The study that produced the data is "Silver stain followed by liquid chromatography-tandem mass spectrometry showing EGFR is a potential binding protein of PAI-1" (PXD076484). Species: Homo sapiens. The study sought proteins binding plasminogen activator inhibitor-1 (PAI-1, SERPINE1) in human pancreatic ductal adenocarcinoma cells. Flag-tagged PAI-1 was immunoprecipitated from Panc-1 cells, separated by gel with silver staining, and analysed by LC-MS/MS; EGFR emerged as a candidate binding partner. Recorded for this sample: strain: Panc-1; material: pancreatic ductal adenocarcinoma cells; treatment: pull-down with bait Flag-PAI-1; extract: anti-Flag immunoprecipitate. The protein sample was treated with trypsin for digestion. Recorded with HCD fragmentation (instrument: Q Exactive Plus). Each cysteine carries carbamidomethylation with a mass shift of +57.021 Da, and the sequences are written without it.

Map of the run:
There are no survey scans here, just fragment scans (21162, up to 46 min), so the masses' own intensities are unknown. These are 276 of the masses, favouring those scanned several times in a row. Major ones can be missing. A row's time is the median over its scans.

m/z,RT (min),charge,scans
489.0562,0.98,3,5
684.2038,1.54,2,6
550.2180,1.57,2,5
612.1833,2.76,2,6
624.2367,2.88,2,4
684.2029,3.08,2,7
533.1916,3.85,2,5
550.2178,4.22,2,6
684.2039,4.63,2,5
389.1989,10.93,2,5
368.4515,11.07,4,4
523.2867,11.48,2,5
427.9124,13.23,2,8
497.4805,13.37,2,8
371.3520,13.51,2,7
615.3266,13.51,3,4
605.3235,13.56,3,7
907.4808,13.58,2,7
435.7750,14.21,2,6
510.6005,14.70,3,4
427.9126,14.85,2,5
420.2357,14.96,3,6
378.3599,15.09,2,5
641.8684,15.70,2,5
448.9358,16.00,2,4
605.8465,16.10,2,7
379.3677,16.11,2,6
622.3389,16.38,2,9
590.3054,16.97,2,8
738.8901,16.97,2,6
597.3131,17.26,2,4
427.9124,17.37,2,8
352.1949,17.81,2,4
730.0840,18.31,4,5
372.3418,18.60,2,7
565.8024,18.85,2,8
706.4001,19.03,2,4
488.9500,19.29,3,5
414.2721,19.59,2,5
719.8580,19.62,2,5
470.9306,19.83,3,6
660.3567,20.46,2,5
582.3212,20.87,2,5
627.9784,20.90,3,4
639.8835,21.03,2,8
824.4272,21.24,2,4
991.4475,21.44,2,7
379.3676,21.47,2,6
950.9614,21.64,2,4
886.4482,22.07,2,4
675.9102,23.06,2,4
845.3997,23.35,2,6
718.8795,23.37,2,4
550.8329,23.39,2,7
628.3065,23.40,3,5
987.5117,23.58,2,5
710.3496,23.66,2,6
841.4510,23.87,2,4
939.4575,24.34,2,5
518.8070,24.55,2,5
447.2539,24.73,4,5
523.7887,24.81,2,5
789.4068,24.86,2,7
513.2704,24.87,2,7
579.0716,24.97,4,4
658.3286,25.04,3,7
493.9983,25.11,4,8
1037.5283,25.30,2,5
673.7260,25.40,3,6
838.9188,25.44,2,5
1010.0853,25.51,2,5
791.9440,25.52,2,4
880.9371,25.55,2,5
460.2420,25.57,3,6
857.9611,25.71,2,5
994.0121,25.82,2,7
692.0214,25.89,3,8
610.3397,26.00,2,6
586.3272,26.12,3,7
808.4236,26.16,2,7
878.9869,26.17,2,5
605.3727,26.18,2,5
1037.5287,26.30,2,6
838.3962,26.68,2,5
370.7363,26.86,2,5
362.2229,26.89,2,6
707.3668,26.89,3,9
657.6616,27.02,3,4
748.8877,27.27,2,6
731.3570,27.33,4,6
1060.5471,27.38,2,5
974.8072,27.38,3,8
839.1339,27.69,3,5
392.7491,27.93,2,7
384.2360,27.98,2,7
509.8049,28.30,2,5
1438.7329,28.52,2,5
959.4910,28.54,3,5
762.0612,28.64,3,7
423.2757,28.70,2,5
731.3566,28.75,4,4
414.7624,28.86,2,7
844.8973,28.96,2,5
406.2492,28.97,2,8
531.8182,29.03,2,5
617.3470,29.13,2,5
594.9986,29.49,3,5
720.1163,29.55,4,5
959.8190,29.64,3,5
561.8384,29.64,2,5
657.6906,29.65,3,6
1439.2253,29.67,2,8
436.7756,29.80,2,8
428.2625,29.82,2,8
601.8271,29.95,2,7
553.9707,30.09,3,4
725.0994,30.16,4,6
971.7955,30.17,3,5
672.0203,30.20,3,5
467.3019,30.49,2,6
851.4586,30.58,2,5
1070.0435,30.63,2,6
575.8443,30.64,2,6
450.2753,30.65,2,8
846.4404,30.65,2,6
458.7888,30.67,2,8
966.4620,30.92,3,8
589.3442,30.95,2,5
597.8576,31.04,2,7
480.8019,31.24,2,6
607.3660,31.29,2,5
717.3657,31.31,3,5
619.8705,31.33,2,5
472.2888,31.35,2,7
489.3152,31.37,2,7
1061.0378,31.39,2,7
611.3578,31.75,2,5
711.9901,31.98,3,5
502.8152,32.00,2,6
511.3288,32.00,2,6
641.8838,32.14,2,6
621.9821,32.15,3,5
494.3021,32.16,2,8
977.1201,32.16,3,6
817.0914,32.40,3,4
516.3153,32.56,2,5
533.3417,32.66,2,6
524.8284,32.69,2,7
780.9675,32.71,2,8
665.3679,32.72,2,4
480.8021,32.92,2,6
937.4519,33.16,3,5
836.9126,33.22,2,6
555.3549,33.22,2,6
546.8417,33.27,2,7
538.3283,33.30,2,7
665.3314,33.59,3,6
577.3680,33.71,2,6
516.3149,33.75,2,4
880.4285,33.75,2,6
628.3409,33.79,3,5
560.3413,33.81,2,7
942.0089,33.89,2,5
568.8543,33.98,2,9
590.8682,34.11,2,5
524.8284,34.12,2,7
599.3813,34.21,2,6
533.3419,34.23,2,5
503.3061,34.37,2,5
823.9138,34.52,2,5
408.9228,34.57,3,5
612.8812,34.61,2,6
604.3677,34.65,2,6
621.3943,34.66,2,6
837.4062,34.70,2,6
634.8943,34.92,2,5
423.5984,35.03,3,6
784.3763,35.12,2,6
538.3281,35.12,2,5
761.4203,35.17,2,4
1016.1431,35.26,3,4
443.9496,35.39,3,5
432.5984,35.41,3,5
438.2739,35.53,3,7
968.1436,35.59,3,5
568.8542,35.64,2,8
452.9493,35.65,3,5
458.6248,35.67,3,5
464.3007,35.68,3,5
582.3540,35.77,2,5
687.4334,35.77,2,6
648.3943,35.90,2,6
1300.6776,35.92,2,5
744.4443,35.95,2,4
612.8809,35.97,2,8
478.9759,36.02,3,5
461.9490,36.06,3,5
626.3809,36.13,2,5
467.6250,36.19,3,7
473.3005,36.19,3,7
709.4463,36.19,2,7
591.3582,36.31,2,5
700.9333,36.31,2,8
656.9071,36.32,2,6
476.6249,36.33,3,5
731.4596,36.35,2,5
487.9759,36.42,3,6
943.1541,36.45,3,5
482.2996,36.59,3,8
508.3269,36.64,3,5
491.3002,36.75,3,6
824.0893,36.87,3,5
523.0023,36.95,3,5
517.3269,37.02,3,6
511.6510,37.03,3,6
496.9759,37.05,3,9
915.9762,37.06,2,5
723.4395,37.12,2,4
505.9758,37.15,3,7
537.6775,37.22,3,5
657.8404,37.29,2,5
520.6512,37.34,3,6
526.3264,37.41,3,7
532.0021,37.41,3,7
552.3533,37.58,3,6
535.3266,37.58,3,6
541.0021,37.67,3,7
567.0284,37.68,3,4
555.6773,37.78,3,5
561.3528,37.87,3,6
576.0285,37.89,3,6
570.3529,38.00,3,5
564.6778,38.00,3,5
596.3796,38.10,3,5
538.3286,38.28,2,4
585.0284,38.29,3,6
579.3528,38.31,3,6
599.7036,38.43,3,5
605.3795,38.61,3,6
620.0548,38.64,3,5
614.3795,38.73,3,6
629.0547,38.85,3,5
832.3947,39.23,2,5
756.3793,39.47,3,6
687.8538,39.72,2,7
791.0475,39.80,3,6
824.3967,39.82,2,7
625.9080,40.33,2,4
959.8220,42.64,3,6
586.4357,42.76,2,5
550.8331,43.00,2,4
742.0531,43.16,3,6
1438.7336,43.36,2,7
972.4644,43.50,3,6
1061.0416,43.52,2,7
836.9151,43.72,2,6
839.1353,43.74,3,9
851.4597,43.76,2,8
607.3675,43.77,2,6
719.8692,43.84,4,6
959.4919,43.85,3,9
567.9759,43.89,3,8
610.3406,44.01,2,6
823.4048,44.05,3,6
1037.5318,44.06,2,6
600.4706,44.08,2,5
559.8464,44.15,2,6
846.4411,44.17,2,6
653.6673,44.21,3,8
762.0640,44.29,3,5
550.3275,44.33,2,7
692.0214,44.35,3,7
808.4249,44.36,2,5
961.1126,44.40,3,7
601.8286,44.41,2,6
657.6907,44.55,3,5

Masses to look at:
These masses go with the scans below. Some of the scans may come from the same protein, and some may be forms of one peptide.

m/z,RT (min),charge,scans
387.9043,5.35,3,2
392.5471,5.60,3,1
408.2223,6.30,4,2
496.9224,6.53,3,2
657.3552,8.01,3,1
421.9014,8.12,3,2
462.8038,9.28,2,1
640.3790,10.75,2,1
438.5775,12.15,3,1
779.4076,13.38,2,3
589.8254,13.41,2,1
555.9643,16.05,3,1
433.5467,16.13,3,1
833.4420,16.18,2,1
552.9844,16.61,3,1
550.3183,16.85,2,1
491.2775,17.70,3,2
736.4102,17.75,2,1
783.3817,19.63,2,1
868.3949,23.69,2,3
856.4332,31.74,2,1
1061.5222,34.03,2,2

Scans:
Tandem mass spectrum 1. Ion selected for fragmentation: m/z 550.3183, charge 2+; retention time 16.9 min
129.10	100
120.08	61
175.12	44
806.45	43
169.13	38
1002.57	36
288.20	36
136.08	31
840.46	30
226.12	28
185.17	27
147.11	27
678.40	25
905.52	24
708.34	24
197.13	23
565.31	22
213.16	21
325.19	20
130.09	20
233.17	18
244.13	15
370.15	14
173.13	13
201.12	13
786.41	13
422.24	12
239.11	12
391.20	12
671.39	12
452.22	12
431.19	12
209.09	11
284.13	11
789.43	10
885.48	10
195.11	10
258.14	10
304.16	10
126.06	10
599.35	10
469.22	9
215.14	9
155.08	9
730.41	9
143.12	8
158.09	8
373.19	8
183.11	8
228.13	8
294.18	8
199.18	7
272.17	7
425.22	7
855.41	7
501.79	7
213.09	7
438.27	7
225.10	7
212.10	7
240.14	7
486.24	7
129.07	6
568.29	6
Likeliest peptide: PPVQILYNR, probability 99%
Protein: Eukaryotic translation initiation factor 3 subunit C-like protein (EIF3CL, B5ME19) (or a close relative)
Fragment ions:
mz,ion
136.08,Y immonium
158.09,y1-NH3
175.12,y1
195.11,b2
294.18,b3
325.19,PVQ internal
391.20,LYN internal
422.24,b4
438.27,PVQI internal
452.22,y3
501.79,y8^2
565.31,y4
678.40,y5
789.43,y6-NH3
806.45,y6
905.52,y7
1002.57,y8

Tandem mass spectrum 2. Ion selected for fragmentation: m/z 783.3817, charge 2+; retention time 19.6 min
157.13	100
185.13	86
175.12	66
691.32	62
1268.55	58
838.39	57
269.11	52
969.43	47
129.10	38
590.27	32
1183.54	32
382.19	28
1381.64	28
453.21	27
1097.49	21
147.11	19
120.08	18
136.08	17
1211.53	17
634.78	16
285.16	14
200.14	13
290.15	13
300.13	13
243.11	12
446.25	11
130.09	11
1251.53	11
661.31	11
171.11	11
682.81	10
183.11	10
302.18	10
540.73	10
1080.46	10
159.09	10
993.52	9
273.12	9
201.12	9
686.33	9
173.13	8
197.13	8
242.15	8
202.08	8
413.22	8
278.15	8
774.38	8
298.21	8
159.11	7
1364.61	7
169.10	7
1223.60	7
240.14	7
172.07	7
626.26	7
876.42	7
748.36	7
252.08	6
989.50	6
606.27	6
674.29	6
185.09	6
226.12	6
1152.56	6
Likeliest peptide: AILGNQMFTHYDR, probability 99%
Protein: Clathrin heavy chain 1 (CLTC, Q00610)
Fragment ions:
mz,ion
120.08,F immonium
136.08,Y immonium
157.13,a2
171.11,LG internal
172.07,GN internal
175.12,y1
185.13,b2
243.11,NQ internal
273.12,y2-NH3
285.16,LGN internal
290.15,y2
298.21,b3
300.13,GNQ internal
413.22,LGNQ internal
453.21,y3
540.73,y8-NH3^2
590.27,y4
606.27,y9^2
626.26,y10-NH3^2
634.78,y10^2
674.29,y5-NH3
682.81,y11-NH3^2
691.32,y5
774.38,prec-H2O^2
838.39,y6
969.43,y7
1080.46,y8-NH3
1097.49,y8
1211.53,y9
1251.53,y10-NH3
1268.55,y10
1364.61,y11-NH3
1381.64,y11

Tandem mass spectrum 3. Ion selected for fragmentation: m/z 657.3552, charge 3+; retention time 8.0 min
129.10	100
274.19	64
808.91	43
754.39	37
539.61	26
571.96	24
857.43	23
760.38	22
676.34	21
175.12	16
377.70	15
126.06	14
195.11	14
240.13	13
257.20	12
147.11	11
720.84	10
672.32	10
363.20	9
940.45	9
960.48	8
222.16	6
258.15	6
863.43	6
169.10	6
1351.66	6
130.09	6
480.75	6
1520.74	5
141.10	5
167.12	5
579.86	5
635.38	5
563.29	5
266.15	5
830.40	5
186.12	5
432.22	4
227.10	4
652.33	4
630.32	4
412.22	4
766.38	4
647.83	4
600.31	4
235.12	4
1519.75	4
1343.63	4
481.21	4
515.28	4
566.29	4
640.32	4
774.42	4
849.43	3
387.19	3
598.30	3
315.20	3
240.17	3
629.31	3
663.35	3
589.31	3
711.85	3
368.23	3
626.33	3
Likeliest peptide: KKPPPAPEGKGEPGPNDVR, probability 99%
Protein: La-related protein 1 (LARP1, Q6PKG0)
Fragment ions:
mz,ion
129.10,b2^2
141.10,PA-CO internal
169.10,PA internal
175.12,y1
186.12,GK internal
195.11,y3^2
227.10,PE internal
240.17,b2-NH3
257.20,b2
266.15,PPA internal
274.19,y2
363.20,PPPA internal
377.70,y7^2
412.22,PEGK internal
481.21,PGPND internal
539.61,y16^3
563.29,y11^2
571.96,y17^3
600.31,y5
676.34,y13^2
711.85,y14^2
754.39,y7
760.38,y15^2
808.91,y16^2
857.43,y17^2
940.45,y9
1351.66,y13
1519.75,y15
1520.74,y15+i

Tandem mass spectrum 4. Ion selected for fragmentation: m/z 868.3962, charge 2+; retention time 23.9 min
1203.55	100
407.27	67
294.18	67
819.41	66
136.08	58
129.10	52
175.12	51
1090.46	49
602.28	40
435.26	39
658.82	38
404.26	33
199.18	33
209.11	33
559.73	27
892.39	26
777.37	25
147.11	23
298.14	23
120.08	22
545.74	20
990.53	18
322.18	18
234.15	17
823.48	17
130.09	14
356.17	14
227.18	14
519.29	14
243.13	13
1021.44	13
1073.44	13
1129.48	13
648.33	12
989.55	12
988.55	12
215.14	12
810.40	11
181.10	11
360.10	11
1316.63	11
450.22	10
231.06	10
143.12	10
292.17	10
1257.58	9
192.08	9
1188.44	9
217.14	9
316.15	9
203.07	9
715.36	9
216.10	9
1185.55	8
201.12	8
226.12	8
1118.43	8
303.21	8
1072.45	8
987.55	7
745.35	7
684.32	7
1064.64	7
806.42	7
Likeliest peptide: DSLYKDAMQYASESK, probability 90%
Protein: Clathrin heavy chain 1 (CLTC, Q00610)
Fragment ions:
mz,ion
129.10,y1-H2O
130.09,y1-NH3
136.08,Y immonium
147.11,y1
203.07,b2
234.15,y2
298.14,b3-H2O
316.15,b3
450.22,y4
684.32,y6
1129.48,y10
1257.58,y11

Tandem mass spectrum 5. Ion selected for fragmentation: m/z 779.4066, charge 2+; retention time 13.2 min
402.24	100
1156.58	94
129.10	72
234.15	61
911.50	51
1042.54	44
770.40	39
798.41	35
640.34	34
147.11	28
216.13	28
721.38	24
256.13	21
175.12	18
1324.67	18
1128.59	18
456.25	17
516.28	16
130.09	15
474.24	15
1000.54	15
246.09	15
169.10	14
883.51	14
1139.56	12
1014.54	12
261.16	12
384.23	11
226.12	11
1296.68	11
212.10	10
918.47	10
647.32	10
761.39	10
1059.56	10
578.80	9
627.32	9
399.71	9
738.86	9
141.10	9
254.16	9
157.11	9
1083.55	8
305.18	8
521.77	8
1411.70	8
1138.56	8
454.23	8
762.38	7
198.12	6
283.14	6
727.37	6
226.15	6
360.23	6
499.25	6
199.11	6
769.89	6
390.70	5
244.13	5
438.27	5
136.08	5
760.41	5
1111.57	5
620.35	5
Likeliest peptide: RPISADSAIMNPASK, probability 99%
Protein: Clathrin heavy chain 1 (CLTC, Q00610)
Fragment ions:
mz,ion
129.10,y1-H2O
130.09,y1-NH3
141.10,PA-CO internal
147.11,y1
169.10,PA internal
212.10,NP internal
216.13,y2-H2O
234.15,y2
246.09,MN internal
254.16,b2
256.13,PAS internal
283.14,NPA internal
305.18,y3
384.23,y4-H2O
390.70,b8-H2O^2
399.71,b8^2
402.24,y4
456.25,b9^2
499.25,y5-NH3
516.28,y5
521.77,b10^2
578.80,b11^2
627.32,b12^2
640.34,b6
647.32,y6
727.37,b7
770.40,prec-H2O^2
798.41,b8
883.51,a9
911.50,b9
918.47,y9
1014.54,a10
1042.54,b10
1128.59,a11
1138.56,b11-H2O
1139.56,b11-NH3
1156.58,b11
1296.68,a13
1324.67,b13
1411.70,b14

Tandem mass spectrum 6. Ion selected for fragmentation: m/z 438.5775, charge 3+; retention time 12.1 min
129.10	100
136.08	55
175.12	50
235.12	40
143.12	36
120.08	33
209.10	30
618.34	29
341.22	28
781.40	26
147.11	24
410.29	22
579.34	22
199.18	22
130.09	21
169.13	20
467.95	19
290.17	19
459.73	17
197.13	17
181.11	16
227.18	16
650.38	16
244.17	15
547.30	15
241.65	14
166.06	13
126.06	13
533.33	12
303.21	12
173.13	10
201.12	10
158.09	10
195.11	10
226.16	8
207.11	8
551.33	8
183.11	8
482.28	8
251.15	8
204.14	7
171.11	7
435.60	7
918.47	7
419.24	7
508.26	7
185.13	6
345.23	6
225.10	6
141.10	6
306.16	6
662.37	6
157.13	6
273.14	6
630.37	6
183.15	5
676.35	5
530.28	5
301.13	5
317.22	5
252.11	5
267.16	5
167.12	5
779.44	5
Likeliest peptide: GLKPHYAQLMR, probability 99%
Protein: Nonsense-mediated mRNA decay factor SMG8 (SMG8, Q8ND04)
Fragment ions:
mz,ion
136.08,Y immonium
141.10,b3-H2O^2
143.12,a2
158.09,y1-NH3
171.11,b2
175.12,y1
267.16,b5^2
306.16,y2
419.24,y3
459.73,y7^2
508.26,y8^2
530.28,y4-NH3
547.30,y4
618.34,y5
781.40,y6
918.47,y7

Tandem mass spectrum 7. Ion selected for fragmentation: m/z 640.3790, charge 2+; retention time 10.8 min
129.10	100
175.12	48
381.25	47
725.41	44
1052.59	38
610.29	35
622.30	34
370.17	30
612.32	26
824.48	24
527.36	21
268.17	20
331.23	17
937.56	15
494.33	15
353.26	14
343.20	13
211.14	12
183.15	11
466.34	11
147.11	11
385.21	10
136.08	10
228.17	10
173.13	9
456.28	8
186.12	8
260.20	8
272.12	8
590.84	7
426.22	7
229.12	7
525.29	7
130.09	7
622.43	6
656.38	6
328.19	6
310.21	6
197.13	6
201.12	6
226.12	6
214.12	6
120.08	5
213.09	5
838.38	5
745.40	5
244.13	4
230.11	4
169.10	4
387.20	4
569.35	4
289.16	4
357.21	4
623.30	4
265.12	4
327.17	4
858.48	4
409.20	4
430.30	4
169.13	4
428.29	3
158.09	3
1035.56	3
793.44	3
Likeliest peptide: VKDLVLSVHNR, probability 99%
Protein: Spliceosome associated factor 3, U4/U6 recycling protein (SART3, Q15020)
Fragment ions:
mz,ion
158.09,y1-NH3
175.12,y1
211.14,b2-NH3
228.17,b2
289.16,y2
328.19,DLV internal
343.20,b3
357.21,KDL internal
409.20,y3-NH3
426.22,y3
428.29,a4
456.28,b4
525.29,y4
590.84,y10^2
612.32,y5
725.41,y6
824.48,y7
937.56,y8
1035.56,y9-NH3
1052.59,y9

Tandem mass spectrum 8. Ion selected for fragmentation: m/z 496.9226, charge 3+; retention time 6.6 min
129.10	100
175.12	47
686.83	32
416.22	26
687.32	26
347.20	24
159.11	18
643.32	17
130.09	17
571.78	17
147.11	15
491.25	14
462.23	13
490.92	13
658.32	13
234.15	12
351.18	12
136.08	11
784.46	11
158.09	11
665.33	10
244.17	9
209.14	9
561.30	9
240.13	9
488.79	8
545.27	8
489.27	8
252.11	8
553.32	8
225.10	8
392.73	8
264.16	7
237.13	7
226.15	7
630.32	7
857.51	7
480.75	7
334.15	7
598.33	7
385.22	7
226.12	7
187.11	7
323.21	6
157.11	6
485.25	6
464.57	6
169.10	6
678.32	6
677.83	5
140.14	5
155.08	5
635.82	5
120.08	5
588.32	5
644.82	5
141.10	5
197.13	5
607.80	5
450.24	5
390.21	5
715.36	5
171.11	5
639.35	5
Likeliest peptide: VSGREENRVDATR, probability 99%
Protein: Tyrosine-protein phosphatase non-receptor type 14 (PTPN14, Q15678)
Fragment ions:
mz,ion
157.11,y1-H2O
158.09,y1-NH3
159.11,a2
169.10,b2-H2O
175.12,y1
187.11,b2
226.12,b3-H2O
347.20,y3
416.22,y7^2
462.23,y4
480.75,y8^2
485.25,NRVD internal
490.92,prec-H2O^3
491.25,prec-NH3^3
545.27,y9^2
561.30,y5
571.78,b10^2
630.32,a6
643.32,y11-NH3^2
658.32,b6
686.83,y12-NH3^2

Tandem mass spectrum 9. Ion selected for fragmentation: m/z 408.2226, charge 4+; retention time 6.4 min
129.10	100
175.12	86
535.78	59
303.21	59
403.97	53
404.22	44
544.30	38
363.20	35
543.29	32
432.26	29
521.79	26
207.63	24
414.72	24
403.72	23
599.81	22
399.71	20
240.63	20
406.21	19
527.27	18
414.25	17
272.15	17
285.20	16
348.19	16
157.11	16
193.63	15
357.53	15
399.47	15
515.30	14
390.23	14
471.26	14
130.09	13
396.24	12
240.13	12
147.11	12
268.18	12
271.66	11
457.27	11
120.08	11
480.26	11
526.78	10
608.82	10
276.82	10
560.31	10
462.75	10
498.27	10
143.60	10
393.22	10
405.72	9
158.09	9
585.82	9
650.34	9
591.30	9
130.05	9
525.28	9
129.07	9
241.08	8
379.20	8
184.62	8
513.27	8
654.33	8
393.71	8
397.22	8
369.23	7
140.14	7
Likeliest peptide: AKFLEQLEE[Dehydrated]QEKR, probability 15%; alternatively AKFLEQLEEQE[Dehydrated]KR, probability 10%; alternatively AKFLEQLE[Dehydrated]EQEKR, probability 5%; alternatively AKFLE[Dehydrated]QLEEQEKR, probability 5%; alternatively other, probability 65%
Localization is not certain.
Protein: RB1-inducible coiled-coil protein 1 (RB1CC1, Q8TDY2), if the peptide is right
Fragment ions under the best match:
mz,ion
120.08,F immonium
143.60,y2-NH3^2
157.11,y1-H2O
158.09,y1-NH3
175.12,y1
207.63,y3-H2O^2
241.08,EE[Dehydrated] internal
271.66,y4-H2O^2
272.15,y4-NH3^2
285.20,y2-H2O
303.21,y2
403.72,prec-H2O^4
403.97,prec-NH3^4
404.22,prec-NH3^4+i
414.25,y3-H2O
432.26,y3
471.26,b8-H2O^2
480.26,b8^2
526.78,b9-H2O^2
527.27,b9-NH3^2
535.78,b9^2
543.29,y4-NH3
560.31,y4
591.30,b10-NH3^2
599.81,b10^2
654.33,y5-NH3

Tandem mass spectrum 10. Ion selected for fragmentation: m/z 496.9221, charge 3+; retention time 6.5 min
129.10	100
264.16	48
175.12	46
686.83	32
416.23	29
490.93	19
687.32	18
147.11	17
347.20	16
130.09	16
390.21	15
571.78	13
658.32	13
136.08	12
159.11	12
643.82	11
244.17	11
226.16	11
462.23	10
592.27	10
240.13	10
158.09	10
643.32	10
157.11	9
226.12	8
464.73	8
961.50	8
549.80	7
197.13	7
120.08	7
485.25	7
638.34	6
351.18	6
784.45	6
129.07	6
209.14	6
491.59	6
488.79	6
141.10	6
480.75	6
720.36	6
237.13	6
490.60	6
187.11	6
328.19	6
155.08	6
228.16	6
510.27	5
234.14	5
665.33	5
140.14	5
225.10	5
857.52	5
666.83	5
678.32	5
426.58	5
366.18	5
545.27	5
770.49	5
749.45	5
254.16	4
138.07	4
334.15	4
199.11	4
Same precursor as scan 8 and at about the same time. The peaks in common include scan 8's b6, b10^2, y1, y3, y4, y7^2, y8^2 and y9^2.
Likeliest peptide: VSGREENRVDATR, probability 99%
Protein: Tyrosine-protein phosphatase non-receptor type 14 (PTPN14, Q15678)
Fragment ions:
mz,ion
157.11,y1-H2O
158.09,y1-NH3
159.11,a2
175.12,y1
187.11,b2
226.12,b3-H2O
347.20,y3
416.23,y7^2
462.23,y4
464.73,b8^2
480.75,y8^2
485.25,NRVD internal
545.27,y9^2
571.78,b10^2
643.32,y11-NH3^2
643.82,y11-NH3^2+i
658.32,b6
686.83,y12-NH3^2

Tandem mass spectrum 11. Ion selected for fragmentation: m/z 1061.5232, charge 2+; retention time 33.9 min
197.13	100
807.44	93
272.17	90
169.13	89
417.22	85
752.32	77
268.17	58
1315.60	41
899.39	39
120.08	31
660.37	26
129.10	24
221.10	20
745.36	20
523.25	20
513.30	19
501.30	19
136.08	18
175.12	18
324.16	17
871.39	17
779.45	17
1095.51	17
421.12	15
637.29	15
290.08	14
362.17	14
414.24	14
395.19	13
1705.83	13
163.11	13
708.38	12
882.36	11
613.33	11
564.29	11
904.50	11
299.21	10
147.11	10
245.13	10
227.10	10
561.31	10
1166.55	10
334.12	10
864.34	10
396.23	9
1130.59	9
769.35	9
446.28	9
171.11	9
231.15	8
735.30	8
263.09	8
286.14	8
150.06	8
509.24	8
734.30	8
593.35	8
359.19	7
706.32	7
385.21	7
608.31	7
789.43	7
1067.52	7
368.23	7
Likeliest peptide: KAVDVFFPPEAQNDFPVAM, probability 99%
Protein: Clathrin heavy chain 1 (CLTC, Q00610) (or a close relative)
Fragment ions:
mz,ion
120.08,F immonium
150.06,y1
221.10,y2
268.17,PVA internal
286.14,AVD internal
299.21,b3
324.16,PPE internal
362.17,DVF internal
385.21,AVDV internal
395.19,PPEA internal
396.23,b4-H2O
414.24,b4
417.22,y4
509.24,DVFF internal
513.30,b5
523.25,PPEAQ internal
564.29,y5
637.29,PPEAQN internal
660.37,b6
779.45,a7
789.43,b7-H2O
807.44,b7
904.50,b8
1130.59,b10
1315.60,y12
1705.83,b15

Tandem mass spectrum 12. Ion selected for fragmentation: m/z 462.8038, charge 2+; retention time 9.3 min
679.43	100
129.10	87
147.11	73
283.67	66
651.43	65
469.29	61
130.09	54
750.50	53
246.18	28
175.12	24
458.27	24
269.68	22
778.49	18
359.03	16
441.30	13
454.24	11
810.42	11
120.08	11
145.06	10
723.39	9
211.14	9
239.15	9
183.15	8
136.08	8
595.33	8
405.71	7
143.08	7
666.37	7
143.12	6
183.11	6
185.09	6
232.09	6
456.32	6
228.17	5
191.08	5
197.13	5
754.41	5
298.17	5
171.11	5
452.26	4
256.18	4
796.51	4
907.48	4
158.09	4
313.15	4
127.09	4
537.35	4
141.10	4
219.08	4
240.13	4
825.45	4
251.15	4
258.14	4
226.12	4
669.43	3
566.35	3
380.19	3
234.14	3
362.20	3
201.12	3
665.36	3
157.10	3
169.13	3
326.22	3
Likeliest peptide: VRGGVPLVK, probability 99%
Protein: Eukaryotic translation initiation factor 3 subunit C-like protein (EIF3CL, B5ME19) (or a close relative)
Fragment ions:
mz,ion
129.10,y1-H2O
130.09,y1-NH3
147.11,y1
157.10,GV internal
169.13,VP-CO internal
183.15,PL-CO internal
197.13,VP internal
211.14,PL internal
228.17,y2-H2O
239.15,b2-NH3
246.18,y2
256.18,b2
283.67,b6^2
441.30,a5
452.26,b5-NH3
456.32,y4
469.29,b5
651.43,a7
669.43,y7
679.43,b7
750.50,a8
778.49,b8
Probably mixed in: SGSMDPSGAHPSVR, charge 3, m/z 462.21; its peaks: b2 145.06, y1 175.12, b3 232.09, y4 458.27, y5 595.33, y6 666.37, y7 723.39, y8 810.42, y9 907.48

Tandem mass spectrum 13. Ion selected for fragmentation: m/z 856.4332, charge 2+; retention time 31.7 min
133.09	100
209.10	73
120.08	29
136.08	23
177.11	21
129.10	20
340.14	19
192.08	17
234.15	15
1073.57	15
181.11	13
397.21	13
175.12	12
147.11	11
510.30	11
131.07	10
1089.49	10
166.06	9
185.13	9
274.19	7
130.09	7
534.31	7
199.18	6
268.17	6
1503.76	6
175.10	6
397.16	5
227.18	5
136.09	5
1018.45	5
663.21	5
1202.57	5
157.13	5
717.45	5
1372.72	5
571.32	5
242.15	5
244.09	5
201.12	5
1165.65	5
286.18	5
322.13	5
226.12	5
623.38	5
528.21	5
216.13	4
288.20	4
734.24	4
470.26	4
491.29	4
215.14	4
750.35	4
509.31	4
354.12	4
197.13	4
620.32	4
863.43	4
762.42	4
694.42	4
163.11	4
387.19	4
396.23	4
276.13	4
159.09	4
Likeliest peptide: AHMGMFTELAILYSK, probability 99%
Protein: Clathrin heavy chain 1 (CLTC, Q00610) (or a close relative)
Fragment ions:
mz,ion
120.08,F immonium
129.10,y1-H2O
130.09,y1-NH3
136.08,Y immonium
147.11,y1
157.13,LA-CO internal
181.11,a2
185.13,LA internal
199.18,IL-CO internal
209.10,b2
216.13,y2-H2O
227.18,IL internal
234.15,y2
322.13,b3-H2O
340.14,b3
397.16,b4
397.21,y3
510.30,y4
528.21,b5
623.38,y5
694.42,y6
1018.45,b9
1089.49,b10
1202.57,b11
1372.72,y12
1503.76,y13

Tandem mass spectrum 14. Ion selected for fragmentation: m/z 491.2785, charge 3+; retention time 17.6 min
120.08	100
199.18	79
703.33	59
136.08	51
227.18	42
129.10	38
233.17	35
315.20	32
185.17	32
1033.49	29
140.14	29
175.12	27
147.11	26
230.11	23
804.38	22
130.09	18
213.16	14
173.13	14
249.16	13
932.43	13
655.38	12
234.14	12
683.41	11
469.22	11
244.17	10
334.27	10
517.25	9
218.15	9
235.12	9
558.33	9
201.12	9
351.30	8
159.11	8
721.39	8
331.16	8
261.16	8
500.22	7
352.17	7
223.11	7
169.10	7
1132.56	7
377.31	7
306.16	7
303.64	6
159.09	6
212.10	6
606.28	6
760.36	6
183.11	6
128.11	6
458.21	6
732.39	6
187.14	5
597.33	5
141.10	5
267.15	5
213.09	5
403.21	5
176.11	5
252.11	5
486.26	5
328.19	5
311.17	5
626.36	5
Likeliest peptide: ILIVTQTPHYMR, probability 90%
Protein: La-related protein 1 (LARP1, Q6PKG0)
Fragment ions:
mz,ion
136.08,Y immonium
175.12,y1
199.18,a2
227.18,b2
235.12,y3^2
303.64,y4^2
306.16,y2
331.16,TQT internal
352.17,y5^2
458.21,y7-NH3^2
469.22,y3
517.25,y8^2
606.28,y4
703.33,y5
804.38,y6
932.43,y7
1033.49,y8
1132.56,y9

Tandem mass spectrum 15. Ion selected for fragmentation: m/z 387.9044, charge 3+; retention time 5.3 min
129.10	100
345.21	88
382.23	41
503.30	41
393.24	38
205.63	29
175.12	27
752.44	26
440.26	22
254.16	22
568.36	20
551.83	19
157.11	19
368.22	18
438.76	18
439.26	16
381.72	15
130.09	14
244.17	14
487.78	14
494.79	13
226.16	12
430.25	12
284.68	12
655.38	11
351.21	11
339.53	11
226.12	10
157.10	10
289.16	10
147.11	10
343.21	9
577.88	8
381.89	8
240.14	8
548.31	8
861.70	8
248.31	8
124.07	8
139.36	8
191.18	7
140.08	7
Likeliest peptide: RPRPSPARPK, probability 99%
Protein: La-related protein 1 (LARP1, Q6PKG0)
Fragment ions:
mz,ion
129.10,y1-H2O
130.09,y1-NH3
147.11,y1
205.63,b3^2
226.16,y2-H2O
244.17,y2
254.16,b2
284.68,y5^2
289.16,b5-NH3^2
351.21,PRP internal
381.72,b7^2
381.89,prec-H2O^3
382.23,prec-NH3^3
393.24,b3-NH3
494.79,y9-NH3^2
503.30,y9^2
568.36,y5
655.38,y6
752.44,y7

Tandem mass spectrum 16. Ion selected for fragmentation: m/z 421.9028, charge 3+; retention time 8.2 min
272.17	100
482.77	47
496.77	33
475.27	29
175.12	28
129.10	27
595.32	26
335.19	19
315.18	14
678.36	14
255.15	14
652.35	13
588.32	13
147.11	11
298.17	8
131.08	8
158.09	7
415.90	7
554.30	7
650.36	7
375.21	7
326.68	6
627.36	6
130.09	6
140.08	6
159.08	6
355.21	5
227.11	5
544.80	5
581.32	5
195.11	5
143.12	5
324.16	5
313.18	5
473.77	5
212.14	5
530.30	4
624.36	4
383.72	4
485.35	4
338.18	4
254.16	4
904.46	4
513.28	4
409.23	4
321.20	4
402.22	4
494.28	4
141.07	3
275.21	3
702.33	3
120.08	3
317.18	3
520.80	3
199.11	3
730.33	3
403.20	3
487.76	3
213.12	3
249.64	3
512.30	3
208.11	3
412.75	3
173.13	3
Likeliest peptide: ASRPTRPPEPR, probability 99%
Protein: La-related protein 1 (LARP1, Q6PKG0)
Fragment ions:
mz,ion
131.08,a2
141.07,b2-H2O
158.09,b3^2
159.08,b2
175.12,y1
195.11,PP internal
199.11,PT internal
249.64,y4^2
254.16,y2-H2O
255.15,y2-NH3
272.17,y2
298.17,y5^2
315.18,b3
317.18,y8^3
324.16,PPE internal
326.68,b6-NH3^2
335.19,b6^2
355.21,RPT internal
375.21,b7-NH3^2
383.72,b7^2
415.90,prec-H2O^3
475.27,y8^2
487.76,b9-H2O^2
496.77,b9^2
513.28,b5
544.80,y9-NH3^2
588.32,y10-NH3^2
595.32,y5
652.35,b6-NH3
678.36,PTRPPE internal

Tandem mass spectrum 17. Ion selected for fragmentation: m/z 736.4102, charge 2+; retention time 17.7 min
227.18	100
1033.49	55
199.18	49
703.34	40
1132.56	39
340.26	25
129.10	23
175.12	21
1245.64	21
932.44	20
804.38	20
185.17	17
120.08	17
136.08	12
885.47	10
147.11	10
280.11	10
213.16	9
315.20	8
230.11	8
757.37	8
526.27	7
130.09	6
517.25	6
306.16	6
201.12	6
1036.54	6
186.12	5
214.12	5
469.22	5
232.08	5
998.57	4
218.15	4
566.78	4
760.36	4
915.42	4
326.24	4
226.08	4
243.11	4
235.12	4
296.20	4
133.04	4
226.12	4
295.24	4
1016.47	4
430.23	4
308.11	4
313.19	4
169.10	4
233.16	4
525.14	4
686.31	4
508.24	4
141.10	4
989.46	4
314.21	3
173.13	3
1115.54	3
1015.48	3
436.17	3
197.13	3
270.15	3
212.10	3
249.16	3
Same neutral mass as scan 14, at another charge and at about the same time. Shared peaks include that scan's y2, y3, y5, y6, y7, y8, y8^2 and y9.
Likeliest peptide: ILIVTQTPHYMR, probability 99%
Protein: La-related protein 1 (LARP1, Q6PKG0)
Fragment ions:
mz,ion
136.08,Y immonium
173.13,VT-CO internal
175.12,y1
185.17,IV-CO internal
199.18,a2
201.12,VT internal
212.10,TQ-H2O internal
213.16,IV internal
227.18,b2
230.11,TQ internal
306.16,y2
326.24,LIV internal
340.26,b3
430.23,VTQT internal
469.22,y3
508.24,y8-H2O^2
517.25,y8^2
566.78,y9^2
686.31,y5-NH3
703.34,y5
804.38,y6
915.42,y7-NH3
932.44,y7
1015.48,y8-H2O
1016.47,y8-NH3
1033.49,y8
1115.54,y9-NH3
1132.56,y9
1245.64,y10

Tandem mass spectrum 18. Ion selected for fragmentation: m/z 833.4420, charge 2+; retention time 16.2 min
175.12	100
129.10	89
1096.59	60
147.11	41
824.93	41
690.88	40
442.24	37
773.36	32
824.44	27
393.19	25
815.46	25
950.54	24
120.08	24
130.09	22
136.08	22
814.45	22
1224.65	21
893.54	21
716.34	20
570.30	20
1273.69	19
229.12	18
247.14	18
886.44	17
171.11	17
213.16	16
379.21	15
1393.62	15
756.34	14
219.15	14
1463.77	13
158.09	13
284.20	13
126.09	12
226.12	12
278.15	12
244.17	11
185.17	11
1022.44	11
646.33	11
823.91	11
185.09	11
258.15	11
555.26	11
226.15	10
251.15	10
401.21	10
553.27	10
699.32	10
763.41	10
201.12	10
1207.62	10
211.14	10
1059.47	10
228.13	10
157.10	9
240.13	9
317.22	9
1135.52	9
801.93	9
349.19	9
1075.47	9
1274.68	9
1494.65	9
Likeliest peptide: VGERQPLLGPPESMR, probability 99%
Protein: Eukaryotic translation initiation factor 3 subunit C-like protein (EIF3CL, B5ME19) (or a close relative)
Fragment ions:
mz,ion
129.10,a2
157.10,b2
158.09,y1-NH3
171.11,LG internal
175.12,y1
211.14,PL internal
226.12,QP internal
258.15,a3
284.20,LLG internal
393.19,y3
442.24,b4
553.27,b5-NH3
570.30,b5
690.88,y12^2
699.32,y6-NH3
716.34,y6
756.34,y7-NH3
763.41,b7-NH3
773.36,y7
824.44,prec-H2O^2
824.93,prec-NH3^2
886.44,y8
893.54,b8
950.54,b9
1096.59,y10
1207.62,y11-NH3
1224.65,y11
1273.69,b12

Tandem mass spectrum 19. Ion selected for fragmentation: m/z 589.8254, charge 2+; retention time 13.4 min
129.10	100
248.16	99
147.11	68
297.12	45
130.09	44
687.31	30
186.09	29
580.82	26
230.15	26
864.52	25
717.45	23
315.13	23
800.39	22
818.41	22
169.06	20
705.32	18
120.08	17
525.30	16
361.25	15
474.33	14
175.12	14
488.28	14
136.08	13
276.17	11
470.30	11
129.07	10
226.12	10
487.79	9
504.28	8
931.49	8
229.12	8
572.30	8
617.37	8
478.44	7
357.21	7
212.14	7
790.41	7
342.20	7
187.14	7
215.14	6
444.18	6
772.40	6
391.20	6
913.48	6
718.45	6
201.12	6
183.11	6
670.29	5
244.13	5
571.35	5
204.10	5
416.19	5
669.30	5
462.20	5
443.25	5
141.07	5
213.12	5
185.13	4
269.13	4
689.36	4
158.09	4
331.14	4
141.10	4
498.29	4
Likeliest peptide: EGQFKDIITK, probability 99%
Protein: Clathrin heavy chain 1 (CLTC, Q00610) (or a close relative)
Fragment ions:
mz,ion
120.08,F immonium
129.10,y1-H2O
130.09,y1-NH3
147.11,y1
158.09,GQ-CO internal
169.06,b2-H2O
186.09,GQ internal
187.14,IT-CO internal
201.12,DI-CO internal
215.14,IT internal
229.12,DI internal
230.15,y2-H2O
244.13,KD internal
248.16,y2
276.17,FK internal
297.12,b3-H2O
315.13,b3
342.20,DII internal
357.21,KDI internal
361.25,y3
391.20,FKD internal
443.25,DIIT internal
444.18,b4-H2O
462.20,b4
470.30,KDII internal
474.33,y4
487.79,y8-H2O^2
488.28,y8-NH3^2
504.28,FKDI internal
525.30,y9^2
571.35,y5-H2O
580.82,prec-H2O^2
687.31,b6-H2O
705.32,b6
717.45,y6
790.41,a7
800.39,b7-H2O
818.41,b7
864.52,y7
913.48,b8-H2O
931.49,b8

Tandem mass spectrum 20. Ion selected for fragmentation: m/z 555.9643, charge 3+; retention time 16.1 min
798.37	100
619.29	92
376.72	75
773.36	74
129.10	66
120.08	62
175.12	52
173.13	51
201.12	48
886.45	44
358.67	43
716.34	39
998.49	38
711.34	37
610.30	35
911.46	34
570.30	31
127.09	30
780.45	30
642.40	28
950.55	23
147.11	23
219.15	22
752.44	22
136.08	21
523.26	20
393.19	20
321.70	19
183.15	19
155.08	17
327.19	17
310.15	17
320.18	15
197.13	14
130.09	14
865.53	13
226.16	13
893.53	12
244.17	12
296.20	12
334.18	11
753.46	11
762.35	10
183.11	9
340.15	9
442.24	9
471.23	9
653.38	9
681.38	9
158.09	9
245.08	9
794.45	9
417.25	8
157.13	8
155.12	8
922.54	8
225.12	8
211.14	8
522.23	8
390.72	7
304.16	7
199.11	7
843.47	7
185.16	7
Same neutral mass as scan 18, at another charge and at about the same time. Recurring here: that scan's b5, b8, b9, y1, y3, y6, y7 and y8.
Likeliest peptide: VGERQPLLGPPESMR, probability 99%
Protein: Eukaryotic translation initiation factor 3 subunit C-like protein (EIF3CL, B5ME19) (or a close relative)
Fragment ions:
mz,ion
129.10,a2
158.09,y1-NH3
175.12,y1
310.15,y5^2
334.18,b6^2
358.67,y6^2
390.72,b7^2
393.19,y3
442.24,b4
471.23,GERQ internal
522.23,y4
570.30,b5
619.29,y5
716.34,y6
773.36,y7
865.53,a8
886.45,y8
893.53,b8
922.54,a9
950.55,b9
Probably mixed in: ISISTSGGSFR, charge 2, m/z 556.29; its peaks: b2 201.12, y5 523.26, y6 610.30, y7 711.34, y8 798.37, y9 911.46, y10 998.49

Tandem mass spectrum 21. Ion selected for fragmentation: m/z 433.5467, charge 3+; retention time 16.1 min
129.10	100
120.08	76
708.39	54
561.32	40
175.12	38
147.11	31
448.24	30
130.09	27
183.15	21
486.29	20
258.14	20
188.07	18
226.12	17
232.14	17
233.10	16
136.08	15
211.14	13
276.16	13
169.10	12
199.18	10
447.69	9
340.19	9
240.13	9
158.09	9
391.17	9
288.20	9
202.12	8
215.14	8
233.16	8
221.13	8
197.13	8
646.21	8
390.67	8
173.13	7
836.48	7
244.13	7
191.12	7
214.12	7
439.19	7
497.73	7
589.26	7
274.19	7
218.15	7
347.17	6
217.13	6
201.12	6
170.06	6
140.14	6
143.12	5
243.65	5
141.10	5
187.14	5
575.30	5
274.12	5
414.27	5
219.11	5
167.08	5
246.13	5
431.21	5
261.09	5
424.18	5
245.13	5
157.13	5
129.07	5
Likeliest peptide: MESDKFICIR, probability 99%
Protein: Clathrin heavy chain 1 (CLTC, Q00610) (or a close relative)
Fragment ions:
mz,ion
120.08,F immonium
158.09,y1-NH3
175.12,y1
233.10,a2
261.09,b2
288.20,y2
448.24,y3
561.32,y4
575.30,y9-H2O^2
708.39,y5
836.48,y6

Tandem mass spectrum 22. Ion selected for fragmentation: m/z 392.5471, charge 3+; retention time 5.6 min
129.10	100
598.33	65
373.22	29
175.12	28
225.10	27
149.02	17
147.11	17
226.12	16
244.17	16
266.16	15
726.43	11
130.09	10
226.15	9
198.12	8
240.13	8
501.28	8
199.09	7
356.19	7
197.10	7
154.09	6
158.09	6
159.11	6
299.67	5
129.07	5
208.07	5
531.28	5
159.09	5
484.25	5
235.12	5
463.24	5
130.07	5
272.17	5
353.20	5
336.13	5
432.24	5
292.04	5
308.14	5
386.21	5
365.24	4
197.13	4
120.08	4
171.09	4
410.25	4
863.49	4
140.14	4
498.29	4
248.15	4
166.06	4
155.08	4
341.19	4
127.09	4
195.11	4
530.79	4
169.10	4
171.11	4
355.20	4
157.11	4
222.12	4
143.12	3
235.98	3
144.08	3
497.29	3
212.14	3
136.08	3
Likeliest peptide: PQSHKPQPTR, probability 99%
Protein: La-related protein 1 (LARP1, Q6PKG0)
Fragment ions:
mz,ion
157.11,y1-H2O
158.09,y1-NH3
175.12,y1
198.12,a2
226.12,b2
299.67,y5^2
353.20,SHK internal
355.20,y3-H2O
356.19,y3-NH3
373.22,y3
432.24,y7^2
484.25,y4-NH3
501.28,y4
530.79,y9-H2O^2
531.28,y9-NH3^2
598.33,y5
726.43,y6
863.49,y7

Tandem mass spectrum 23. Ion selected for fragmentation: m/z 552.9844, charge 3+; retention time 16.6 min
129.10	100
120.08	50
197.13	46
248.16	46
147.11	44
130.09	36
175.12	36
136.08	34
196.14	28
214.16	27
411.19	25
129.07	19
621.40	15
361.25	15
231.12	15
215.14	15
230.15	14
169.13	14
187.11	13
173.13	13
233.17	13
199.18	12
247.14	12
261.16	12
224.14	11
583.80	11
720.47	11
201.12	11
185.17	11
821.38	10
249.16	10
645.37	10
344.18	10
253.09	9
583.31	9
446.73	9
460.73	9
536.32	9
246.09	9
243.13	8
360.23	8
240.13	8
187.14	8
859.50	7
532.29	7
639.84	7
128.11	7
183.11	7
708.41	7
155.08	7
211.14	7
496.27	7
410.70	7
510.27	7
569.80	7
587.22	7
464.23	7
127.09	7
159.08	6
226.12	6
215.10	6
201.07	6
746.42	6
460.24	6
Likeliest peptide: QISEKHDVVFLITK, probability 99%
Protein: Clathrin heavy chain 1 (CLTC, Q00610)
Fragment ions:
mz,ion
120.08,F immonium
129.10,y1-H2O
130.09,y1-NH3
147.11,y1
214.16,a2
224.14,b2-H2O
230.15,y2-H2O
248.16,y2
360.23,VFL internal
361.25,y3
410.70,b7-H2O^2
411.19,b7-NH3^2
460.24,b8-H2O^2
460.73,b8-NH3^2
583.31,b10-H2O^2
583.80,b10-NH3^2
621.40,y5
639.84,b11-H2O^2
708.41,y12^2
720.47,y6
821.38,b7-NH3

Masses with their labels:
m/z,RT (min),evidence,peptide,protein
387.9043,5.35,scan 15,RPRPSPARPK,LARP1
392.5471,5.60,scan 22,PQSHKPQPTR,LARP1
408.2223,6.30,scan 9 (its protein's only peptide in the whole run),AKFLEQLEE[Dehydrated]QEKR (only a guess),"RB1CC1, if the peptide is right (rests on one peptide)"
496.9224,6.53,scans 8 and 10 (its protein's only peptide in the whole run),VSGREENRVDATR,PTPN14 (rests on one peptide)
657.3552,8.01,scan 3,KKPPPAPEGKGEPGPNDVR,LARP1
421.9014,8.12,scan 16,ASRPTRPPEPR,LARP1
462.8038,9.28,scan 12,VRGGVPLVK,EIF3CL (or a close relative)
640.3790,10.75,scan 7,VKDLVLSVHNR,SART3
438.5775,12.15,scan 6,GLKPHYAQLMR,SMG8
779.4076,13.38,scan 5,RPISADSAIMNPASK,CLTC
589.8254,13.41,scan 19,EGQFKDIITK,CLTC (or a close relative)
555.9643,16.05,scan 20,VGERQPLLGPPESMR,EIF3CL (or a close relative)
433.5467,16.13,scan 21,MESDKFICIR,CLTC (or a close relative)
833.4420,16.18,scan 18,VGERQPLLGPPESMR,EIF3CL (or a close relative)
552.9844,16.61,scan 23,QISEKHDVVFLITK,CLTC
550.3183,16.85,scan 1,PPVQILYNR,EIF3CL (or a close relative)
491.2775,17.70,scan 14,ILIVTQTPHYMR,LARP1
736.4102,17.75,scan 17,ILIVTQTPHYMR,LARP1
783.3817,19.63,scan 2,AILGNQMFTHYDR,CLTC
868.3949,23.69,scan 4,DSLYKDAMQYASESK,CLTC
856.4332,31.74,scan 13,AHMGMFTELAILYSK,CLTC (or a close relative)
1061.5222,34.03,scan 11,KAVDVFFPPEAQNDFPVAM,CLTC (or a close relative)

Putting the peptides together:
- Scans 1, 12, 18 and 20: 3 peptides of Eukaryotic translation initiation factor 3 subunit C-like protein (EIF3CL, B5ME19). These scans cover residues 305-313, 604-612 and 721-735 of its 914 residues. Each could also come from a close relative.
- Scans 2, 4, 5, 11, 13, 19, 21 and 23: 8 peptides of Clathrin heavy chain 1 (CLTC, Q00610). These scans cover residues 32-41, 64-78, 246-278, 598-610, 1312-1326, 1388-1397 and 1531-1545 of its 1675 residues. 4 of the peptides could also come from a close relative.
- Scans 3, 14, 15, 16, 17 and 22: 5 peptides of La-related protein 1 (LARP1, Q6PKG0). These scans cover residues 27-45, 189-198, 269-279, 563-572 and 643-654 of its 1096 residues.